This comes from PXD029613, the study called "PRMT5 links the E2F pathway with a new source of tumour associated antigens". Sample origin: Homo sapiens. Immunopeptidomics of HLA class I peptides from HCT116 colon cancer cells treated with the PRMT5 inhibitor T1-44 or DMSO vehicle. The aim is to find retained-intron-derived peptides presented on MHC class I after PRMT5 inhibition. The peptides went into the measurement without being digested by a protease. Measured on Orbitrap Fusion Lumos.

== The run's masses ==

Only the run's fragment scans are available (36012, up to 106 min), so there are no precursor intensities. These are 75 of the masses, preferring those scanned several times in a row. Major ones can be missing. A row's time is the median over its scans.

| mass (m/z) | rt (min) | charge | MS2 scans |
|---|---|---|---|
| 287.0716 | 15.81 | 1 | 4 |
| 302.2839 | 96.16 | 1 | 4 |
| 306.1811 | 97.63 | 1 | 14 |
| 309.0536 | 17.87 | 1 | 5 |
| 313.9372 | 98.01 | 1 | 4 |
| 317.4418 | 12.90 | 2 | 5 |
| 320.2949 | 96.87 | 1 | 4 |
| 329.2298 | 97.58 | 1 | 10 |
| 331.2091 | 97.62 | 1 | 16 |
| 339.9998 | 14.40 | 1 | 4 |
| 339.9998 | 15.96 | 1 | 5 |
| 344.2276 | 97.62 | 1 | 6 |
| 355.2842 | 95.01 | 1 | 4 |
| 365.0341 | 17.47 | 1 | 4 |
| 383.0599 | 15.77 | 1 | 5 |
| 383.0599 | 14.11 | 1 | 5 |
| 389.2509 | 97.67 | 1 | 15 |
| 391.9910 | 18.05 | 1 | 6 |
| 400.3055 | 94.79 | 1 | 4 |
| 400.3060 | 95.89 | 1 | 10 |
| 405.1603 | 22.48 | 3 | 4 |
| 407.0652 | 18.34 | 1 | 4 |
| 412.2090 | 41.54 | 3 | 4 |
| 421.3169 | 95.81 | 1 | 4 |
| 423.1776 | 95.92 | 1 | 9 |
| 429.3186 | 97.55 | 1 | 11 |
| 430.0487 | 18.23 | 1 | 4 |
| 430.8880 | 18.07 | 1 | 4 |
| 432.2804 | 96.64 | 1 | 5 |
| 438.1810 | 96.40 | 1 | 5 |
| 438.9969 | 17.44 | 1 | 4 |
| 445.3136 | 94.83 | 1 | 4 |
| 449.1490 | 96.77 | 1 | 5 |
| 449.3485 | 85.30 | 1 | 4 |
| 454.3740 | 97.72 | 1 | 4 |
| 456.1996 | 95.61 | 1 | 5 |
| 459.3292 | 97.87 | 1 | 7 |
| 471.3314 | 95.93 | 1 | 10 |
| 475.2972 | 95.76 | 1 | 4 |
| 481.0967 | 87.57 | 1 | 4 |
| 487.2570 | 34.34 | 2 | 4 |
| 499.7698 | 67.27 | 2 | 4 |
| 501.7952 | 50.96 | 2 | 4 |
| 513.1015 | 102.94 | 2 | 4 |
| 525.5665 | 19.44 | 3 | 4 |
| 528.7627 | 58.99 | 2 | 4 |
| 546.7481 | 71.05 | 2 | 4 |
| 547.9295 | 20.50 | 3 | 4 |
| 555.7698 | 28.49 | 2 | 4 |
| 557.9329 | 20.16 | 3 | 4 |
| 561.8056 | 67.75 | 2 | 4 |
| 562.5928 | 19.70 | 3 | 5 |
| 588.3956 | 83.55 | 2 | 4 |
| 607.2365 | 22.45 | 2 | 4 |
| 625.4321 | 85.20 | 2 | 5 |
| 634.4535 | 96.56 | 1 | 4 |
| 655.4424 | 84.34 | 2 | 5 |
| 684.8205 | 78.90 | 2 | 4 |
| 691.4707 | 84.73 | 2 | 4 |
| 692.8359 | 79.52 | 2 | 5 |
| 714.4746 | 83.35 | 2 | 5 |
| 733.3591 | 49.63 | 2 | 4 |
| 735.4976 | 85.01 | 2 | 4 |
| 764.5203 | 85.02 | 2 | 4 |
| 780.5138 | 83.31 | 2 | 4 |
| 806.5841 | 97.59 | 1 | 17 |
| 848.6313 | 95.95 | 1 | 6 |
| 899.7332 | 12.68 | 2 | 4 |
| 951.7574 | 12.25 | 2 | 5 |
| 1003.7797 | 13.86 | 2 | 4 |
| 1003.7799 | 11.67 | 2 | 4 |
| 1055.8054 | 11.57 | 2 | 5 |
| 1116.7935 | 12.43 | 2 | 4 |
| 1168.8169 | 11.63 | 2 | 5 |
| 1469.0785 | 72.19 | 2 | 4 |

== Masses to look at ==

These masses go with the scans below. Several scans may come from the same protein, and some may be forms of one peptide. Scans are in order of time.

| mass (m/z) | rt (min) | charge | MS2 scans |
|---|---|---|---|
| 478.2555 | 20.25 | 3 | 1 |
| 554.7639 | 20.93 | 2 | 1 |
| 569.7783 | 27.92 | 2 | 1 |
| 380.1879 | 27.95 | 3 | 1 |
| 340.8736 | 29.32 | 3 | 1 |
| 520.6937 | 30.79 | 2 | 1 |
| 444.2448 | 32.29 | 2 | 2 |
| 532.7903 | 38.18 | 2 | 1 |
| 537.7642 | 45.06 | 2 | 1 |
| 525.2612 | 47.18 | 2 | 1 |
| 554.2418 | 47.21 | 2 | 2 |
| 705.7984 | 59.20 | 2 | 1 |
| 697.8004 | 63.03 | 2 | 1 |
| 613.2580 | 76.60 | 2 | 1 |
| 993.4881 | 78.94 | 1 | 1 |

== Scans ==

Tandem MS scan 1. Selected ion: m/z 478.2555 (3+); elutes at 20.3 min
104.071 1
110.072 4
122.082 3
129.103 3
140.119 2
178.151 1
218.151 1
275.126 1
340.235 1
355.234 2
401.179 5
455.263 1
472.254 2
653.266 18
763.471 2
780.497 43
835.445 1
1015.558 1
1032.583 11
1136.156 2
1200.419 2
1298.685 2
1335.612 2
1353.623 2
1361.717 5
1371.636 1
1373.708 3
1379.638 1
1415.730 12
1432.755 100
Fragment assignments: y6 = 780.497 | y8 +HD = 1032.583 | b3 +RED = 401.179 | b5 +HD = 653.266 | y6-NH3 = 763.471 | y8-NH3 = 1015.558 | p-H2O+++ = 472.254 | p = 1432.755 | immonium H = 110.072
Peptide call: REDHDKRRHLA
Confidence in the match: uncertain
Source protein: Nucleosome-remodeling factor subunit BPTF (BPTF, Q12830), if the peptide is right

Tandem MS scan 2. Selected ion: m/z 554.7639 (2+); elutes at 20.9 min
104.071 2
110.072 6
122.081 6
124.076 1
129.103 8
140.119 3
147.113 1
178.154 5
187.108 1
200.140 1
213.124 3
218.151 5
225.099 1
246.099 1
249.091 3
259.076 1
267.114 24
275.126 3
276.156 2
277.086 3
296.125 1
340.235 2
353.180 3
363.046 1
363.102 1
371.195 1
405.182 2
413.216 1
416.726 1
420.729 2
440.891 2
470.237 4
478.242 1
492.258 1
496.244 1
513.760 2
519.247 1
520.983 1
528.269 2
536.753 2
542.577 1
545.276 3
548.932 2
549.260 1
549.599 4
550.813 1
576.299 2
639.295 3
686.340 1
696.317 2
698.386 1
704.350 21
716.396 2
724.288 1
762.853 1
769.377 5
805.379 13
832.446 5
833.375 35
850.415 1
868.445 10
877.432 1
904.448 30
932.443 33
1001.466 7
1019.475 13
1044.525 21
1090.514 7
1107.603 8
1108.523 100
Fragment assignments: y3 +VSA = 276.156 | y4 +H = 413.216 | y5 +G = 470.237 | y7 +PH = 704.350 | y8 +K = 832.446 | y8++ = 416.726 | b2 +M[Oxidation]E = 277.086 | b3 +K = 405.182 | b5 +PH = 639.295 | b6 +G = 696.317 | b7 +H = 833.375 | b8 +V = 932.443 | b9 +S = 1019.475 | y7-H2O = 686.340 | b2-H2O = 259.076 | b7-CH4SO = 769.377 | b8-CH4SO = 868.445 | b9-H2O = 1001.466 | a2 = 249.091 | a7 = 805.379 | a8 = 904.448 | p = 1108.523 | internal-EKPH = 492.258 | internal-PHGHV = 528.269 | immonium H = 110.072
Peptide call: M[Oxidation]EKPHGHVSA
Confidence in the match: secure
Source protein: Telomerase protein component 1 (TEP1, Q99973)

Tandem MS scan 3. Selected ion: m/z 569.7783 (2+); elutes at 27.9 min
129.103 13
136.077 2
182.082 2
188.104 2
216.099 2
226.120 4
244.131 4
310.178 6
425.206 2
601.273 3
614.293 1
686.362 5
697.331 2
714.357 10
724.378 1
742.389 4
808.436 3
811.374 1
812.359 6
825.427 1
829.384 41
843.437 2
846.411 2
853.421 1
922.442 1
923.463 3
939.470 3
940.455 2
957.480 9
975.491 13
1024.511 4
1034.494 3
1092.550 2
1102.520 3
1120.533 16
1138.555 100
Fragment assignments: y1 +Y = 182.082 | y2 +K = 310.178 | y3 +D = 425.206 | y6 +RNI = 808.436 | y7 +D = 923.463 | y8 +T = 1024.511 | b2 +NT = 216.099 | b5 +DRN = 601.273 | b6 +I = 714.357 | b7 +D = 829.384 | b8 +K = 957.480 | b6-NH3 = 697.331 | b7-H2O = 811.374 | b7-NH3 = 812.359 | b8-H2O = 939.470 | b8-NH3 = 940.455 | a2 = 188.104 | a6 = 686.362 | p = 1138.555 | immonium Y = 136.077
Peptide call: NTDRNIDKY
Confidence in the match: secure
Source protein: Protein TASOR (TASOR, Q9UK61)

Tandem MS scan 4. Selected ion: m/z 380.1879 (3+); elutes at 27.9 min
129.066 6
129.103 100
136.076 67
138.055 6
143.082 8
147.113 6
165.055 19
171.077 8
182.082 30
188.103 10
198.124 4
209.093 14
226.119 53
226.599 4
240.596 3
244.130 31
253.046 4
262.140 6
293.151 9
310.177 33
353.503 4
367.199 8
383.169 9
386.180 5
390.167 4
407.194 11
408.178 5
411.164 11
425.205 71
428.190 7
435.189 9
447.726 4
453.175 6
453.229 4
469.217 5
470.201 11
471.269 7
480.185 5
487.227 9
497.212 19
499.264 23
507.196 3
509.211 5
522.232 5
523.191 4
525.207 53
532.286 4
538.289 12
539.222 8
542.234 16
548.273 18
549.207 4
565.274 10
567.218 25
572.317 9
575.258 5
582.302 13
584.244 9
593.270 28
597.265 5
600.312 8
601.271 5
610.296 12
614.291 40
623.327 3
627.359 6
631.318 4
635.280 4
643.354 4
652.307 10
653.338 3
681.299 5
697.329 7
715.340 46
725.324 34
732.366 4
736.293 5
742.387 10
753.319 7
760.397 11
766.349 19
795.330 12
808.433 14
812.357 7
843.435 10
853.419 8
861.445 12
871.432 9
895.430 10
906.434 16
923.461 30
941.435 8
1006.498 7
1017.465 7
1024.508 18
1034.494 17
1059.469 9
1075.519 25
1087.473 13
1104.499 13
The same neutral mass as scan 3, in a different charge state and at about the same time. The peaks in common include that scan's b5, y1, y2, y3, y6, y7 and y8.
Fragment assignments: y1 +Y = 182.082 | y2 +K = 310.177 | y3 +D = 425.205 | y4 +I = 538.289 | y6 +RN = 808.433 | y7 +D = 923.461 | y8 +T = 1024.508 | b4 = 487.227 | b5 +N = 601.271 | y2-NH3 = 293.151 | y3-H2O = 407.194 | y3-NH3 = 408.178 | y7-NH3 = 906.434 | y7-H2O++ = 453.229 | y8-H2O = 1006.498 | b4-H2O = 469.217 | b4-NH3 = 470.201 | b5-NH3 = 584.244 | b6-NH3 = 697.329 | b7-NH3 = 812.357 | a2 = 188.103 | internal-DRN = 386.180 | internal-DRNI = 499.264 | immonium Y = 136.076
Peptide call: NTDRNIDKY
Confidence in the match: secure
Source protein: Protein TASOR (TASOR, Q9UK61)

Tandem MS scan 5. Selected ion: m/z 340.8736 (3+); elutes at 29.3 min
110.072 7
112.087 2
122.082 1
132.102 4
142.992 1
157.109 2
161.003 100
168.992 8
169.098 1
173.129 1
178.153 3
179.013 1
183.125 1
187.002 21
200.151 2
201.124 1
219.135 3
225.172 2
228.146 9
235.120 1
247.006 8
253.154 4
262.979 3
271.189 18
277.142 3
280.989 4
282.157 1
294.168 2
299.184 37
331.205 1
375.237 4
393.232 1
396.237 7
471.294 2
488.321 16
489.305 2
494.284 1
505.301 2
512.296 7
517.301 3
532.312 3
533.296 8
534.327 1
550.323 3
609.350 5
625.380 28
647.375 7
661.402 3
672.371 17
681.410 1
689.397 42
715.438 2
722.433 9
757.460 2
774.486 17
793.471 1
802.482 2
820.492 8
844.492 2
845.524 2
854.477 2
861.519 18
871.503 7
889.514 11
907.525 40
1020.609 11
Fragment assignments: y1 +L = 132.102 | y2 +S = 219.135 | y4 +RI = 488.321 | y5 +H = 625.380 | y6 +P = 722.433 | y7 +A = 793.471 | b2 +RA = 228.146 | b3 +A = 299.184 | b4 +P = 396.237 | b5 +H = 533.296 | b6 +R = 689.397 | b7 +I = 802.482 | b8 +S = 889.514 | y2-H2O = 201.124 | y4-NH3 = 471.294 | b3-NH3 = 282.157 | b6-NH3 = 672.371 | b7-NH3++ = 393.232 | b8-H2O = 871.503 | a2 = 200.151 | a3 = 271.189 | a5 = 505.301 | a6 = 661.402 | a7 = 774.486 | a8 = 861.519 | p = 1020.609 | internal-AP = 169.098 | internal-PH = 235.120 | internal-HR = 294.168 | internal-HRIS = 494.284 | immonium H = 110.072 | immonium R-NH3 = 112.087
Peptide call: RAAPHRISL
Confidence in the match: secure
Source protein: Telomerase protein component 1 (TEP1, Q99973)

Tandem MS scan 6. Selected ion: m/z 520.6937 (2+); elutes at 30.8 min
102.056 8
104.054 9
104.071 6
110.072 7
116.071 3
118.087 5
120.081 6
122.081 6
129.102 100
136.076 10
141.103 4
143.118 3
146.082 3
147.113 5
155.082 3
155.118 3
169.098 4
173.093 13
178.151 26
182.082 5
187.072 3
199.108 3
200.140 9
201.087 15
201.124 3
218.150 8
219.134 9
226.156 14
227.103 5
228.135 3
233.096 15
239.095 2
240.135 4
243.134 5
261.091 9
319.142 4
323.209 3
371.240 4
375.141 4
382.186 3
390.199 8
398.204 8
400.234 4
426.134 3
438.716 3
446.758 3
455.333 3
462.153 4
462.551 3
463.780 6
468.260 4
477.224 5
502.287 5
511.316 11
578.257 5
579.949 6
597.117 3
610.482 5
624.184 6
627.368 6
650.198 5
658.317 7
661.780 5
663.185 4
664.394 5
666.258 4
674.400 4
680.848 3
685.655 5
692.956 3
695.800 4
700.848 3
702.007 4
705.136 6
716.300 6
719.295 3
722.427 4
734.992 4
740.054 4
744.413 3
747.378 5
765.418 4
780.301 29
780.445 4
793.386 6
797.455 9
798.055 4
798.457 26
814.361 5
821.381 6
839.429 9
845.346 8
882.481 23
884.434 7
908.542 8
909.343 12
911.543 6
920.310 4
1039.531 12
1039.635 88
Fragment assignments: y1 +Y = 182.082 | y2 +H = 319.142 | y5 +EM[Oxidation]A = 666.258 | y6 +N = 780.301 | y7 +E = 909.343 | b2 +ME = 261.091 | y6-CH4SO = 716.300 | y7-CH4SO = 845.346 | a2 = 233.096 | immonium E = 102.056 | immonium M = 104.054 | immonium H = 110.072 | immonium Y = 136.076
Peptide call: MENEM[Oxidation]AHY
Confidence in the match: probable
Source protein: Glycine--tRNA ligase (GARS1, P41250)

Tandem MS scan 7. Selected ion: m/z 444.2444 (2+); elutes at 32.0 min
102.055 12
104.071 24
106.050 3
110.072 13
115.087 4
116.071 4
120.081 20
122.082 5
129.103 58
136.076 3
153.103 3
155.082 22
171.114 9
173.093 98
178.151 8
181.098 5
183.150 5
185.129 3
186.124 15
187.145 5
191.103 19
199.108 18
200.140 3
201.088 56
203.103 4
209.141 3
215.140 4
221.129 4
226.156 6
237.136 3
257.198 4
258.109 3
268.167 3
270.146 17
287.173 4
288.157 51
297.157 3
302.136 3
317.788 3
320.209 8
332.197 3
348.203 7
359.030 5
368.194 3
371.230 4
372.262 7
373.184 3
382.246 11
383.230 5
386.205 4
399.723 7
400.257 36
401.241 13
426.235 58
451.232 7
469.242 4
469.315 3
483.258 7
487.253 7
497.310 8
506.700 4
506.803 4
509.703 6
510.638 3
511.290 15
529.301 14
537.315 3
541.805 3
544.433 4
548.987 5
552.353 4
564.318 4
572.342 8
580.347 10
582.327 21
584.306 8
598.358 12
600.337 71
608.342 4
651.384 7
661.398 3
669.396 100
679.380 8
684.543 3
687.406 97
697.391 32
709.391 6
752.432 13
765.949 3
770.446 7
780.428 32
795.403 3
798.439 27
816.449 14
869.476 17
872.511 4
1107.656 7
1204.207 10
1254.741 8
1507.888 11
Fragment assignments: y2 +TA = 191.103 | y3 +P = 288.157 | y4 +L = 401.241 | y7 +GKT = 687.406 | y8 +E = 816.449 | b2 +AE = 201.088 | b3 +G = 258.109 | b4 +K = 386.205 | b5 +T = 487.253 | b6 +L = 600.337 | b7 +P = 697.391 | b8 +T = 798.439 | b8++ = 399.723 | y3-H2O = 270.146 | y4-H2O = 383.230 | y7-H2O = 669.396 | b4-H2O = 368.194 | b5-H2O = 469.242 | b6-H2O = 582.327 | b7-H2O = 679.380 | b8-H2O = 780.428 | a2 = 173.093 | a6 = 572.342 | a8 = 770.446 | internal-PT-CO = 171.114 | internal-PT-H2O = 181.098 | internal-GK = 186.124 | internal-TL-CO = 187.145 | internal-PT = 199.108 | internal-TL = 215.140 | internal-GKT = 287.173 | internal-GKTL = 400.257 | immonium E = 102.055
Peptide call: AEGKTLPTA
Confidence in the match: secure
Source protein: Histone-lysine N-methyltransferase SETD1A (SETD1A, O15047)

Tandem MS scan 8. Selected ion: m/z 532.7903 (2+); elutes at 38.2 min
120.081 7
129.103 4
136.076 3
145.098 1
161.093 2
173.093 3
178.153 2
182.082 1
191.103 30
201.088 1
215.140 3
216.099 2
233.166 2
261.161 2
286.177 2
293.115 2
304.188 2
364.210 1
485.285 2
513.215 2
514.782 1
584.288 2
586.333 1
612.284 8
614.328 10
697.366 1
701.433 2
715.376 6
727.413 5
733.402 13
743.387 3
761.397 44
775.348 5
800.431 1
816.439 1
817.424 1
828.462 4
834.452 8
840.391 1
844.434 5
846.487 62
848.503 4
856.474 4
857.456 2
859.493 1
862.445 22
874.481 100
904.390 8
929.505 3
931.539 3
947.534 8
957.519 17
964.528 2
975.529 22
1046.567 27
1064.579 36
Fragment assignments: y2 +TA = 191.103 | y3 +L = 304.188 | b4 = 485.285 | b5 +E = 614.328 | b6 +F = 761.397 | b7 +L = 874.481 | b8 +T = 975.529 | y2-H2O = 173.093 | y3-H2O = 286.177 | b6-H2O = 743.387 | b7-H2O = 856.474 | b7-NH3 = 857.456 | b8-H2O = 957.519 | a5 = 586.333 | a6 = 733.402 | a7 = 846.487 | a8 = 947.534 | p = 1064.579 | internal-AE = 201.088 | internal-LT = 215.140 | internal-FL-CO = 233.166 | internal-FL = 261.161 | immonium F = 120.081
Peptide call: KRAEEFLTA
Confidence in the match: secure
Source protein: Serine/threonine-protein phosphatase 2A 56 kDa regulatory subunit delta isoform (PPP2R5D, Q14738)

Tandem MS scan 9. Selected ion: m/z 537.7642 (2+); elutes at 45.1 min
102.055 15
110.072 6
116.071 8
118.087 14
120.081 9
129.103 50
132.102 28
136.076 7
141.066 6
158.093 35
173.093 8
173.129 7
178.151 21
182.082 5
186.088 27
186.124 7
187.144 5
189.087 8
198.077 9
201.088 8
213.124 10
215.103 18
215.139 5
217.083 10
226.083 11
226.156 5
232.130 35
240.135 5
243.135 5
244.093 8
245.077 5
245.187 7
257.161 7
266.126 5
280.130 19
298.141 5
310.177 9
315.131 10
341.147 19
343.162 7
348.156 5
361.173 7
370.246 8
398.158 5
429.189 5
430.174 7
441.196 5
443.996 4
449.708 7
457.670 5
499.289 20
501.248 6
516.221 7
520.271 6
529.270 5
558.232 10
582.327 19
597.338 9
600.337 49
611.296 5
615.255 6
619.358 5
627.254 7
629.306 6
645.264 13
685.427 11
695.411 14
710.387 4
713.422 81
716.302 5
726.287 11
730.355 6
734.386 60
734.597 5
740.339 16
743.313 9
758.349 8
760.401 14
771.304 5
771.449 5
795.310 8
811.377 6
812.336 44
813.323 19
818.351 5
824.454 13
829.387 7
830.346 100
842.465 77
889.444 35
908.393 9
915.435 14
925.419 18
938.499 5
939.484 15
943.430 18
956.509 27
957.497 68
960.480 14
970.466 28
Fragment assignments: y1 +L = 132.102 | y2 +I = 245.187 | y5 +HQS = 597.338 | y6 +Y = 760.401 | y7 +E = 889.444 | y8 +A = 960.480 | b2 +NA = 186.088 | b3 +E = 315.131 | b5 +YH = 615.255 | b6 +Q = 743.313 | b7 +S = 830.346 | b8 +I = 943.430 | b6-NH3 = 726.287 | b7-H2O = 812.336 | b7-NH3 = 813.323 | b8-H2O = 925.419 | a2 = 158.093 | a8 = 915.435 | internal-YHQ = 429.189 | internal-EYH = 430.174 | internal-YHQS = 516.221 | internal-EYHQ = 558.232 | immonium E = 102.055 | immonium H = 110.072 | immonium Y = 136.076
Peptide call: NAEYHQSIL
Confidence in the match: secure
Source protein: Programmed cell death 6-interacting protein (PDCD6IP, Q8WUM4)

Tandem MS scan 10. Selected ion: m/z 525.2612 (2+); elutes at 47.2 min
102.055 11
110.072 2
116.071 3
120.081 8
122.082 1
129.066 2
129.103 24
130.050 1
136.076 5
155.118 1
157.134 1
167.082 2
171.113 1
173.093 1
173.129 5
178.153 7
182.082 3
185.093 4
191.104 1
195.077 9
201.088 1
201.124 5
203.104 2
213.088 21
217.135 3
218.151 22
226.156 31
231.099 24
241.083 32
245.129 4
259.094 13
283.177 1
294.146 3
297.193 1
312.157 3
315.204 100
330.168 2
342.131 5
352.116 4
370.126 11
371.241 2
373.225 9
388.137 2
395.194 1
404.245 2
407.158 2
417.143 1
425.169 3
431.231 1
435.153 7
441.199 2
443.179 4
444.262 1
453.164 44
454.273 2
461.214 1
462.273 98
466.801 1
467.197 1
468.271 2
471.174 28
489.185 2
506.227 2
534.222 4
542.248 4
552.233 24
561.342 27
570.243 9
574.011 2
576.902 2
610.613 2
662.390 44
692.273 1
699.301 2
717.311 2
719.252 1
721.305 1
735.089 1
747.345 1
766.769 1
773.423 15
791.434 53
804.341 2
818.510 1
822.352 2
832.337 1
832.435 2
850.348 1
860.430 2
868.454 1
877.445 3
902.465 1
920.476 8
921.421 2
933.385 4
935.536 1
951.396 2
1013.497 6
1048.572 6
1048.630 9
Fragment assignments: y2 +KA = 218.151 | y3 +P = 315.204 | y4 +F = 462.273 | y5 +V = 561.342 | y6 +T = 662.390 | y7 +E = 791.434 | y8 +E = 920.476 | b2 +EE = 259.094 | b3 +E = 388.137 | b4 +T = 489.185 | y2-NH3 = 201.124 | y3-H2O = 297.193 | y4-H2O = 444.262 | y7-H2O = 773.423 | y8-H2O = 902.465 | b2-H2O = 241.083 | b3-H2O = 370.126 | b4-H2O = 471.174 | b5-H2O = 570.243 | b6-H2O = 717.311 | a1 = 102.055 | a2 = 231.099 | internal-FP-CO = 217.135 | internal-PK = 226.156 | internal-FP = 245.129 | internal-ETV-H2O = 312.157 | internal-ETV = 330.168 | internal-FPK = 373.225 | immonium F = 120.081
Peptide call: EEETVFPKA
Confidence in the match: secure
Source protein: Nucleolar RNA helicase 2 (DDX21, Q9NR30)

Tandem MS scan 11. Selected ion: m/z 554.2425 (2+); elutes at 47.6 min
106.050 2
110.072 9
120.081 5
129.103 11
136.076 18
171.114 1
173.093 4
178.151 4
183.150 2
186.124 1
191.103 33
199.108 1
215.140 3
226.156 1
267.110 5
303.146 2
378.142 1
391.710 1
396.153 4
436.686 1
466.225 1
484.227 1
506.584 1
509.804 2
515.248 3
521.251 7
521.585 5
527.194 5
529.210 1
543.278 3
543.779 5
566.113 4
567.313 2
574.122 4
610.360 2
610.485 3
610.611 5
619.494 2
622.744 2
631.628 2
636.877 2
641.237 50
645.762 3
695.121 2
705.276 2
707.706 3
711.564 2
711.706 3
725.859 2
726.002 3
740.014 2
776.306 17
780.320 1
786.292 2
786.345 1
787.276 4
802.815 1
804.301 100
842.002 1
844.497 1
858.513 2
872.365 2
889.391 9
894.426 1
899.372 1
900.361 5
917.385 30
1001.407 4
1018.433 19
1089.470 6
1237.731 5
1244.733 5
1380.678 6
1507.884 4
Fragment assignments: y2 +TA = 191.103 | b2 +HE = 267.110 | b3 +E = 396.153 | b4 +M = 527.194 | b5 +N = 641.237 | b6 +Y = 804.301 | b7 +I = 917.385 | b8 +T = 1018.433 | y2-H2O = 173.093 | b3-H2O = 378.142 | b6-H2O = 786.292 | b6-NH3 = 787.276 | b7-H2O = 899.372 | b7-NH3 = 900.361 | b8-NH3 = 1001.407 | a6 = 776.306 | a7 = 889.391 | internal-IT = 215.140 | immonium H = 110.072 | immonium Y = 136.076
Peptide call: HEEMNYITA
Confidence in the match: secure
Source protein: Protein farnesyltransferase/geranylgeranyltransferase type-1 subunit alpha (FNTA, P49354)

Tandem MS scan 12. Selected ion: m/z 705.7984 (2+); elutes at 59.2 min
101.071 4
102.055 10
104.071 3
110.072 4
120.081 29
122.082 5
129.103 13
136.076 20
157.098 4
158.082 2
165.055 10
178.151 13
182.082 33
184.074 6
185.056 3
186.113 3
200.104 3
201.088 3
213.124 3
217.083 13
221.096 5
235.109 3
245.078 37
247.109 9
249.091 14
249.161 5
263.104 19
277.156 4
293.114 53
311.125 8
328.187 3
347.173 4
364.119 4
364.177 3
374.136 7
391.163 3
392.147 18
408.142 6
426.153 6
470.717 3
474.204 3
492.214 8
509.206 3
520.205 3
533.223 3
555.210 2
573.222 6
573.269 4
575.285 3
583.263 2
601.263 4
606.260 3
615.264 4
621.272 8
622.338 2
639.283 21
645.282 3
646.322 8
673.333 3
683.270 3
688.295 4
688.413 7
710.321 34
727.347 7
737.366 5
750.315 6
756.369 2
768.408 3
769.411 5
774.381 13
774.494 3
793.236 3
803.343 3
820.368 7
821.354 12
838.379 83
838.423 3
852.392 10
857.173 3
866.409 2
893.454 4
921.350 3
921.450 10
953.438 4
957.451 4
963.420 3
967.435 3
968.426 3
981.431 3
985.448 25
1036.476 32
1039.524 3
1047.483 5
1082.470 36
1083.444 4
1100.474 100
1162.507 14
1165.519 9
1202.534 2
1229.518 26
Fragment assignments: y1 +Y = 182.082 | y2 +E = 311.125 | y3 +D = 426.153 | y4 +F = 573.222 | y8 = 1047.483 | y9 +D = 1162.507 | b2 +M[Oxidation]T = 249.091 | b3 +D = 364.119 | b4 +K = 492.214 | b5 +F = 639.283 | b6 +A = 710.321 | b7 +Q = 838.379 | b8 +F = 985.448 | b9 +D = 1100.474 | b10 +E = 1229.518 | b10++ = 615.264 | y2-H2O = 293.114 | y3-H2O = 408.142 | y4-H2O = 555.210 | y5-H2O = 683.270 | b4-H2O = 474.204 | b5-CH4SO = 575.285 | b5-H2O = 621.272 | b6-CH4SO = 646.322 | b7-CH4SO = 774.381 | b7-H2O = 820.368 | b7-NH3 = 821.354 | b8-CH4SO = 921.450 | b8-H2O = 967.435 | b8-NH3 = 968.426 | b9-CH4SO = 1036.476 | b9-H2O = 1082.470 | b9-NH3 = 1083.444 | b10-CH4SO = 1165.519 | b10-H2O++ = 606.260 | a2 = 221.096 | a8 = 957.451 | internal-AQ = 200.104 | internal-TD = 217.083 | internal-FD-CO = 235.109 | internal-DE = 245.078 | internal-FD = 263.104 | internal-FAQ = 347.173 | internal-FDE-H2O = 374.136 | internal-QFD = 391.163 | internal-FDE = 392.147 | internal-QFDE = 520.205 | immonium Q = 101.071 | immonium E = 102.055 | immonium F = 120.081 | immonium Y = 136.076
Peptide call: M[Oxidation]TDKFAQFDEY
Confidence in the match: secure
Source protein: Telomerase protein component 1 (TEP1, Q99973)

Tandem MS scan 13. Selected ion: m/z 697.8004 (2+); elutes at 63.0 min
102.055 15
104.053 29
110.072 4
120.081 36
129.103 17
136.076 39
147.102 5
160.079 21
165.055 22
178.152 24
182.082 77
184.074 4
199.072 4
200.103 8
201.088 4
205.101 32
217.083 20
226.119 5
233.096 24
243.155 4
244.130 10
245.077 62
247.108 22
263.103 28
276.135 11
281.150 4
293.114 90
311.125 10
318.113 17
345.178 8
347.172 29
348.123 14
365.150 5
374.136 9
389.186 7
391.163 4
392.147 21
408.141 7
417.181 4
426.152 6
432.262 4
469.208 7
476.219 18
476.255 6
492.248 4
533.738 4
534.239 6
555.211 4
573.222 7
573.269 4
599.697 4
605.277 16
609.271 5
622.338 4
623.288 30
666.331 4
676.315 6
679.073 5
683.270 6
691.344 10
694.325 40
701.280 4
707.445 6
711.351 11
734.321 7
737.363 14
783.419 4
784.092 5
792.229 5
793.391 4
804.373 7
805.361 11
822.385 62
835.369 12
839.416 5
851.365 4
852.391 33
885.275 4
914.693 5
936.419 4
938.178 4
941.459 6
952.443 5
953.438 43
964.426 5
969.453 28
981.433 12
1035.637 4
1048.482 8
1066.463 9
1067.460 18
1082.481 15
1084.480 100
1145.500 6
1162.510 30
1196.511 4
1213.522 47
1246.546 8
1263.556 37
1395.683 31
Relative to scan 12, the neutral mass is about 16.00 Da lighter. The peaks in common include scan 12's y1, y2, y3, y4 and y9. Moved by the same mass: scan 12's b2 to 233.096, b3 to 348.123, b4 to 476.219, b5 to 623.288, b6 to 694.325.
Fragment assignments: y1 +Y = 182.082 | y2 +E = 311.125 | y3 +D = 426.152 | y4 +F = 573.222 | y5 +Q = 701.280 | y9 = 1162.510 | y10 +T = 1263.556 | b2 +MT = 233.096 | b3 +D = 348.123 | b4 +K = 476.219 | b5 +F = 623.288 | b6 +A = 694.325 | b7 +Q = 822.385 | b8 +F = 969.453 | b9 +D = 1084.480 | b10 +E = 1213.522 | y2-H2O = 293.114 | y3-H2O = 408.141 | y4-H2O = 555.211 | y5-H2O = 683.270 | b5-H2O = 605.277 | b6-H2O = 676.315 | b7-H2O = 804.373 | b7-NH3 = 805.361 | b9-H2O = 1066.463 | b9-NH3 = 1067.460 | b9-H2O++ = 533.738 | a2 = 205.101 | a6 = 666.331 | a8 = 941.459 | internal-TD-H2O = 199.072 | internal-AQ = 200.103 | internal-TD = 217.083 | internal-DK = 244.130 | internal-DE = 245.077 | internal-FD = 263.103 | internal-QF = 276.135 | internal-TDK = 345.178 | internal-FAQ = 347.172 | internal-FDE-H2O = 374.136 | internal-QFD = 391.163 | internal-FDE = 392.147 | internal-TDKF = 492.248 | immonium E = 102.055 | immonium M = 104.053 | immonium F = 120.081 | immonium Y = 136.076
Peptide call: MTDKFAQFDEY
Confidence in the match: secure
Source protein: Telomerase protein component 1 (TEP1, Q99973)

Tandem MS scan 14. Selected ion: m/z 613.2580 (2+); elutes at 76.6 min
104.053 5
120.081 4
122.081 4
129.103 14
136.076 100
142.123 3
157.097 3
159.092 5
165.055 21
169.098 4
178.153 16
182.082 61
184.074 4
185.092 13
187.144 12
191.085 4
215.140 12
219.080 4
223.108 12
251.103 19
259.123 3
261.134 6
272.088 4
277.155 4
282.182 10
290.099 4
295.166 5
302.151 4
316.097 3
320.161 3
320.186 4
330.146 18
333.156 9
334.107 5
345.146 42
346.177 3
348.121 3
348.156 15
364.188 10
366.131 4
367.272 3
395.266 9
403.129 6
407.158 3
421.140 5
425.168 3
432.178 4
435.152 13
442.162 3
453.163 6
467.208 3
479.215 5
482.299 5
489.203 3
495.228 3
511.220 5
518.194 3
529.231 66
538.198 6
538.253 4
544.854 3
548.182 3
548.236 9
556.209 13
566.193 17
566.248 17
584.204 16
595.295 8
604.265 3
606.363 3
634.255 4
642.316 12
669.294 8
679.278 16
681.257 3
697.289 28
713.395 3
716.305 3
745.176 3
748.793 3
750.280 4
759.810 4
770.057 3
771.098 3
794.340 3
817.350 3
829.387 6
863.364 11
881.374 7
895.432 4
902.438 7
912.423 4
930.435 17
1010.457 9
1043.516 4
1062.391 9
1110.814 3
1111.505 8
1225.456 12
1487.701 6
Fragment assignments: y1 +Y = 182.082 | y2 +Y = 345.146 | y3 +S = 432.178 | y4 +P = 529.231 | y5 +L = 642.316 | b2 +MS = 219.080 | b3 +D = 334.107 | b4 +S = 421.140 | b5 +Y = 584.204 | b6 +L = 697.289 | b7 +P = 794.340 | b8 +S = 881.374 | y4-H2O = 511.220 | b3-H2O = 316.097 | b4-H2O = 403.129 | b5-H2O = 566.193 | b6-H2O = 679.278 | b8-H2O = 863.364 | a2 = 191.085 | a5 = 556.209 | a6 = 669.294 | internal-PS-CO = 157.097 | internal-PS = 185.092 | internal-SY-CO = 223.108 | internal-SY = 251.103 | internal-SDS-H2O = 272.088 | internal-YL = 277.155 | internal-SDS = 290.099 | internal-PSY-H2O = 330.146 | internal-SYL-H2O = 346.177 | internal-DSY-H2O = 348.121 | internal-PSY = 348.156 | internal-SYL = 364.188 | internal-DSY = 366.131 | internal-SDSY = 453.163 | internal-DSYL = 479.215 | immonium M = 104.053 | immonium Y = 136.076
Peptide call: MSDSYLPSYY
Confidence in the match: secure
Source protein: YTH domain-containing family protein 2 (YTHDF2, Q9Y5A9)

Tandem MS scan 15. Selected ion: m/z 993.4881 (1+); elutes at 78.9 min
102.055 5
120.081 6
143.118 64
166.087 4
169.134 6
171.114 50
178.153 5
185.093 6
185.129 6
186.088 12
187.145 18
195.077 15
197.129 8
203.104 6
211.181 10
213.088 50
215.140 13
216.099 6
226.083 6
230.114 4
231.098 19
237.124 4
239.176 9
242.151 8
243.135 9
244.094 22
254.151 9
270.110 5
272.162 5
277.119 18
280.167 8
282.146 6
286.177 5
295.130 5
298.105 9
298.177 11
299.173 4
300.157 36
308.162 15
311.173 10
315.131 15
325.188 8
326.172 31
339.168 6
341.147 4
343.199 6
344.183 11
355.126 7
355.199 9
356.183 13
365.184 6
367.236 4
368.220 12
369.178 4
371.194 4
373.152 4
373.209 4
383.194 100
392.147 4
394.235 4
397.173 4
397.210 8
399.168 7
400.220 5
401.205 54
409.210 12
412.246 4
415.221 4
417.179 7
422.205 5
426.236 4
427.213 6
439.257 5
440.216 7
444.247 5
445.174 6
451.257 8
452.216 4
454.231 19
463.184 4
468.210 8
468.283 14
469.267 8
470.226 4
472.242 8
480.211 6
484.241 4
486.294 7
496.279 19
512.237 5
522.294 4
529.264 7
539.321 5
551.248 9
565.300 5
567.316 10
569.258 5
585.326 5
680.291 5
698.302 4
Fragment assignments: y1 +F = 166.087 | y2 +E = 295.130 | y4 +AN = 480.211 | b2 +GI = 171.114 | b3 +E = 300.157 | b4 +T = 401.205 | b6 +IA = 585.326 | y2-H2O = 277.119 | y4-NH3 = 463.184 | b4-H2O = 383.194 | b5-H2O = 496.279 | b6-H2O = 567.316 | a2 = 143.118 | a3 = 272.162 | a4 = 373.209 | internal-TIA = 286.177 | internal-IAN = 299.173 | internal-ANE = 315.131 | internal-IET-H2O = 326.172 | internal-IET = 344.183 | internal-TIAN = 400.220 | internal-ETIA = 415.221 | immonium E = 102.055 | immonium F = 120.081
Peptide call: GIETIANEF
Confidence in the match: secure
Source protein: Heat shock protein 105 kDa (HSPH1, Q92598)

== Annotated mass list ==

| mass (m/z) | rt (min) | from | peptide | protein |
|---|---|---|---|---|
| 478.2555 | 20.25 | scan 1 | REDHDKRRHLA (uncertain) | BPTF, if the peptide is right |
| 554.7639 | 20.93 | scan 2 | M[Oxidation]EKPHGHVSA | TEP1 |
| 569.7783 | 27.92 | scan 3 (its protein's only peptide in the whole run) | NTDRNIDKY | TASOR (rests on one peptide) |
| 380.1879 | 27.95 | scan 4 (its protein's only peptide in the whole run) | NTDRNIDKY | TASOR (rests on one peptide) |
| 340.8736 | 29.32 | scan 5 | RAAPHRISL | TEP1 |
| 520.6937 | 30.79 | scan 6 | MENEM[Oxidation]AHY | GARS1 |
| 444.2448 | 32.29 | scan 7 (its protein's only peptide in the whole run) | AEGKTLPTA | SETD1A (rests on one peptide) |
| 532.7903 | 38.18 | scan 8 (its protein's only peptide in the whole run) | KRAEEFLTA | PPP2R5D (rests on one peptide) |
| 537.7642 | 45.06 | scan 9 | NAEYHQSIL | PDCD6IP |
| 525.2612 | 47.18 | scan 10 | EEETVFPKA | DDX21 |
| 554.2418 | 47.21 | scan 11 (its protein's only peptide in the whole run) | HEEMNYITA | FNTA (rests on one peptide) |
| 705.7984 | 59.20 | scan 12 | M[Oxidation]TDKFAQFDEY | TEP1 |
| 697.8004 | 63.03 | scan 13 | MTDKFAQFDEY | TEP1 |
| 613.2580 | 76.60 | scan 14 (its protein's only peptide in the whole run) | MSDSYLPSYY | YTHDF2 (rests on one peptide) |
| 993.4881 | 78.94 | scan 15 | GIETIANEF | HSPH1 |

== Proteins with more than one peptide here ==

- Scans 2, 5, 12 and 13: 3 peptides of Telomerase protein component 1 (TEP1, Q99973). These scans cover residues 91-100, 365-375 and 928-936 of its 2627 residues.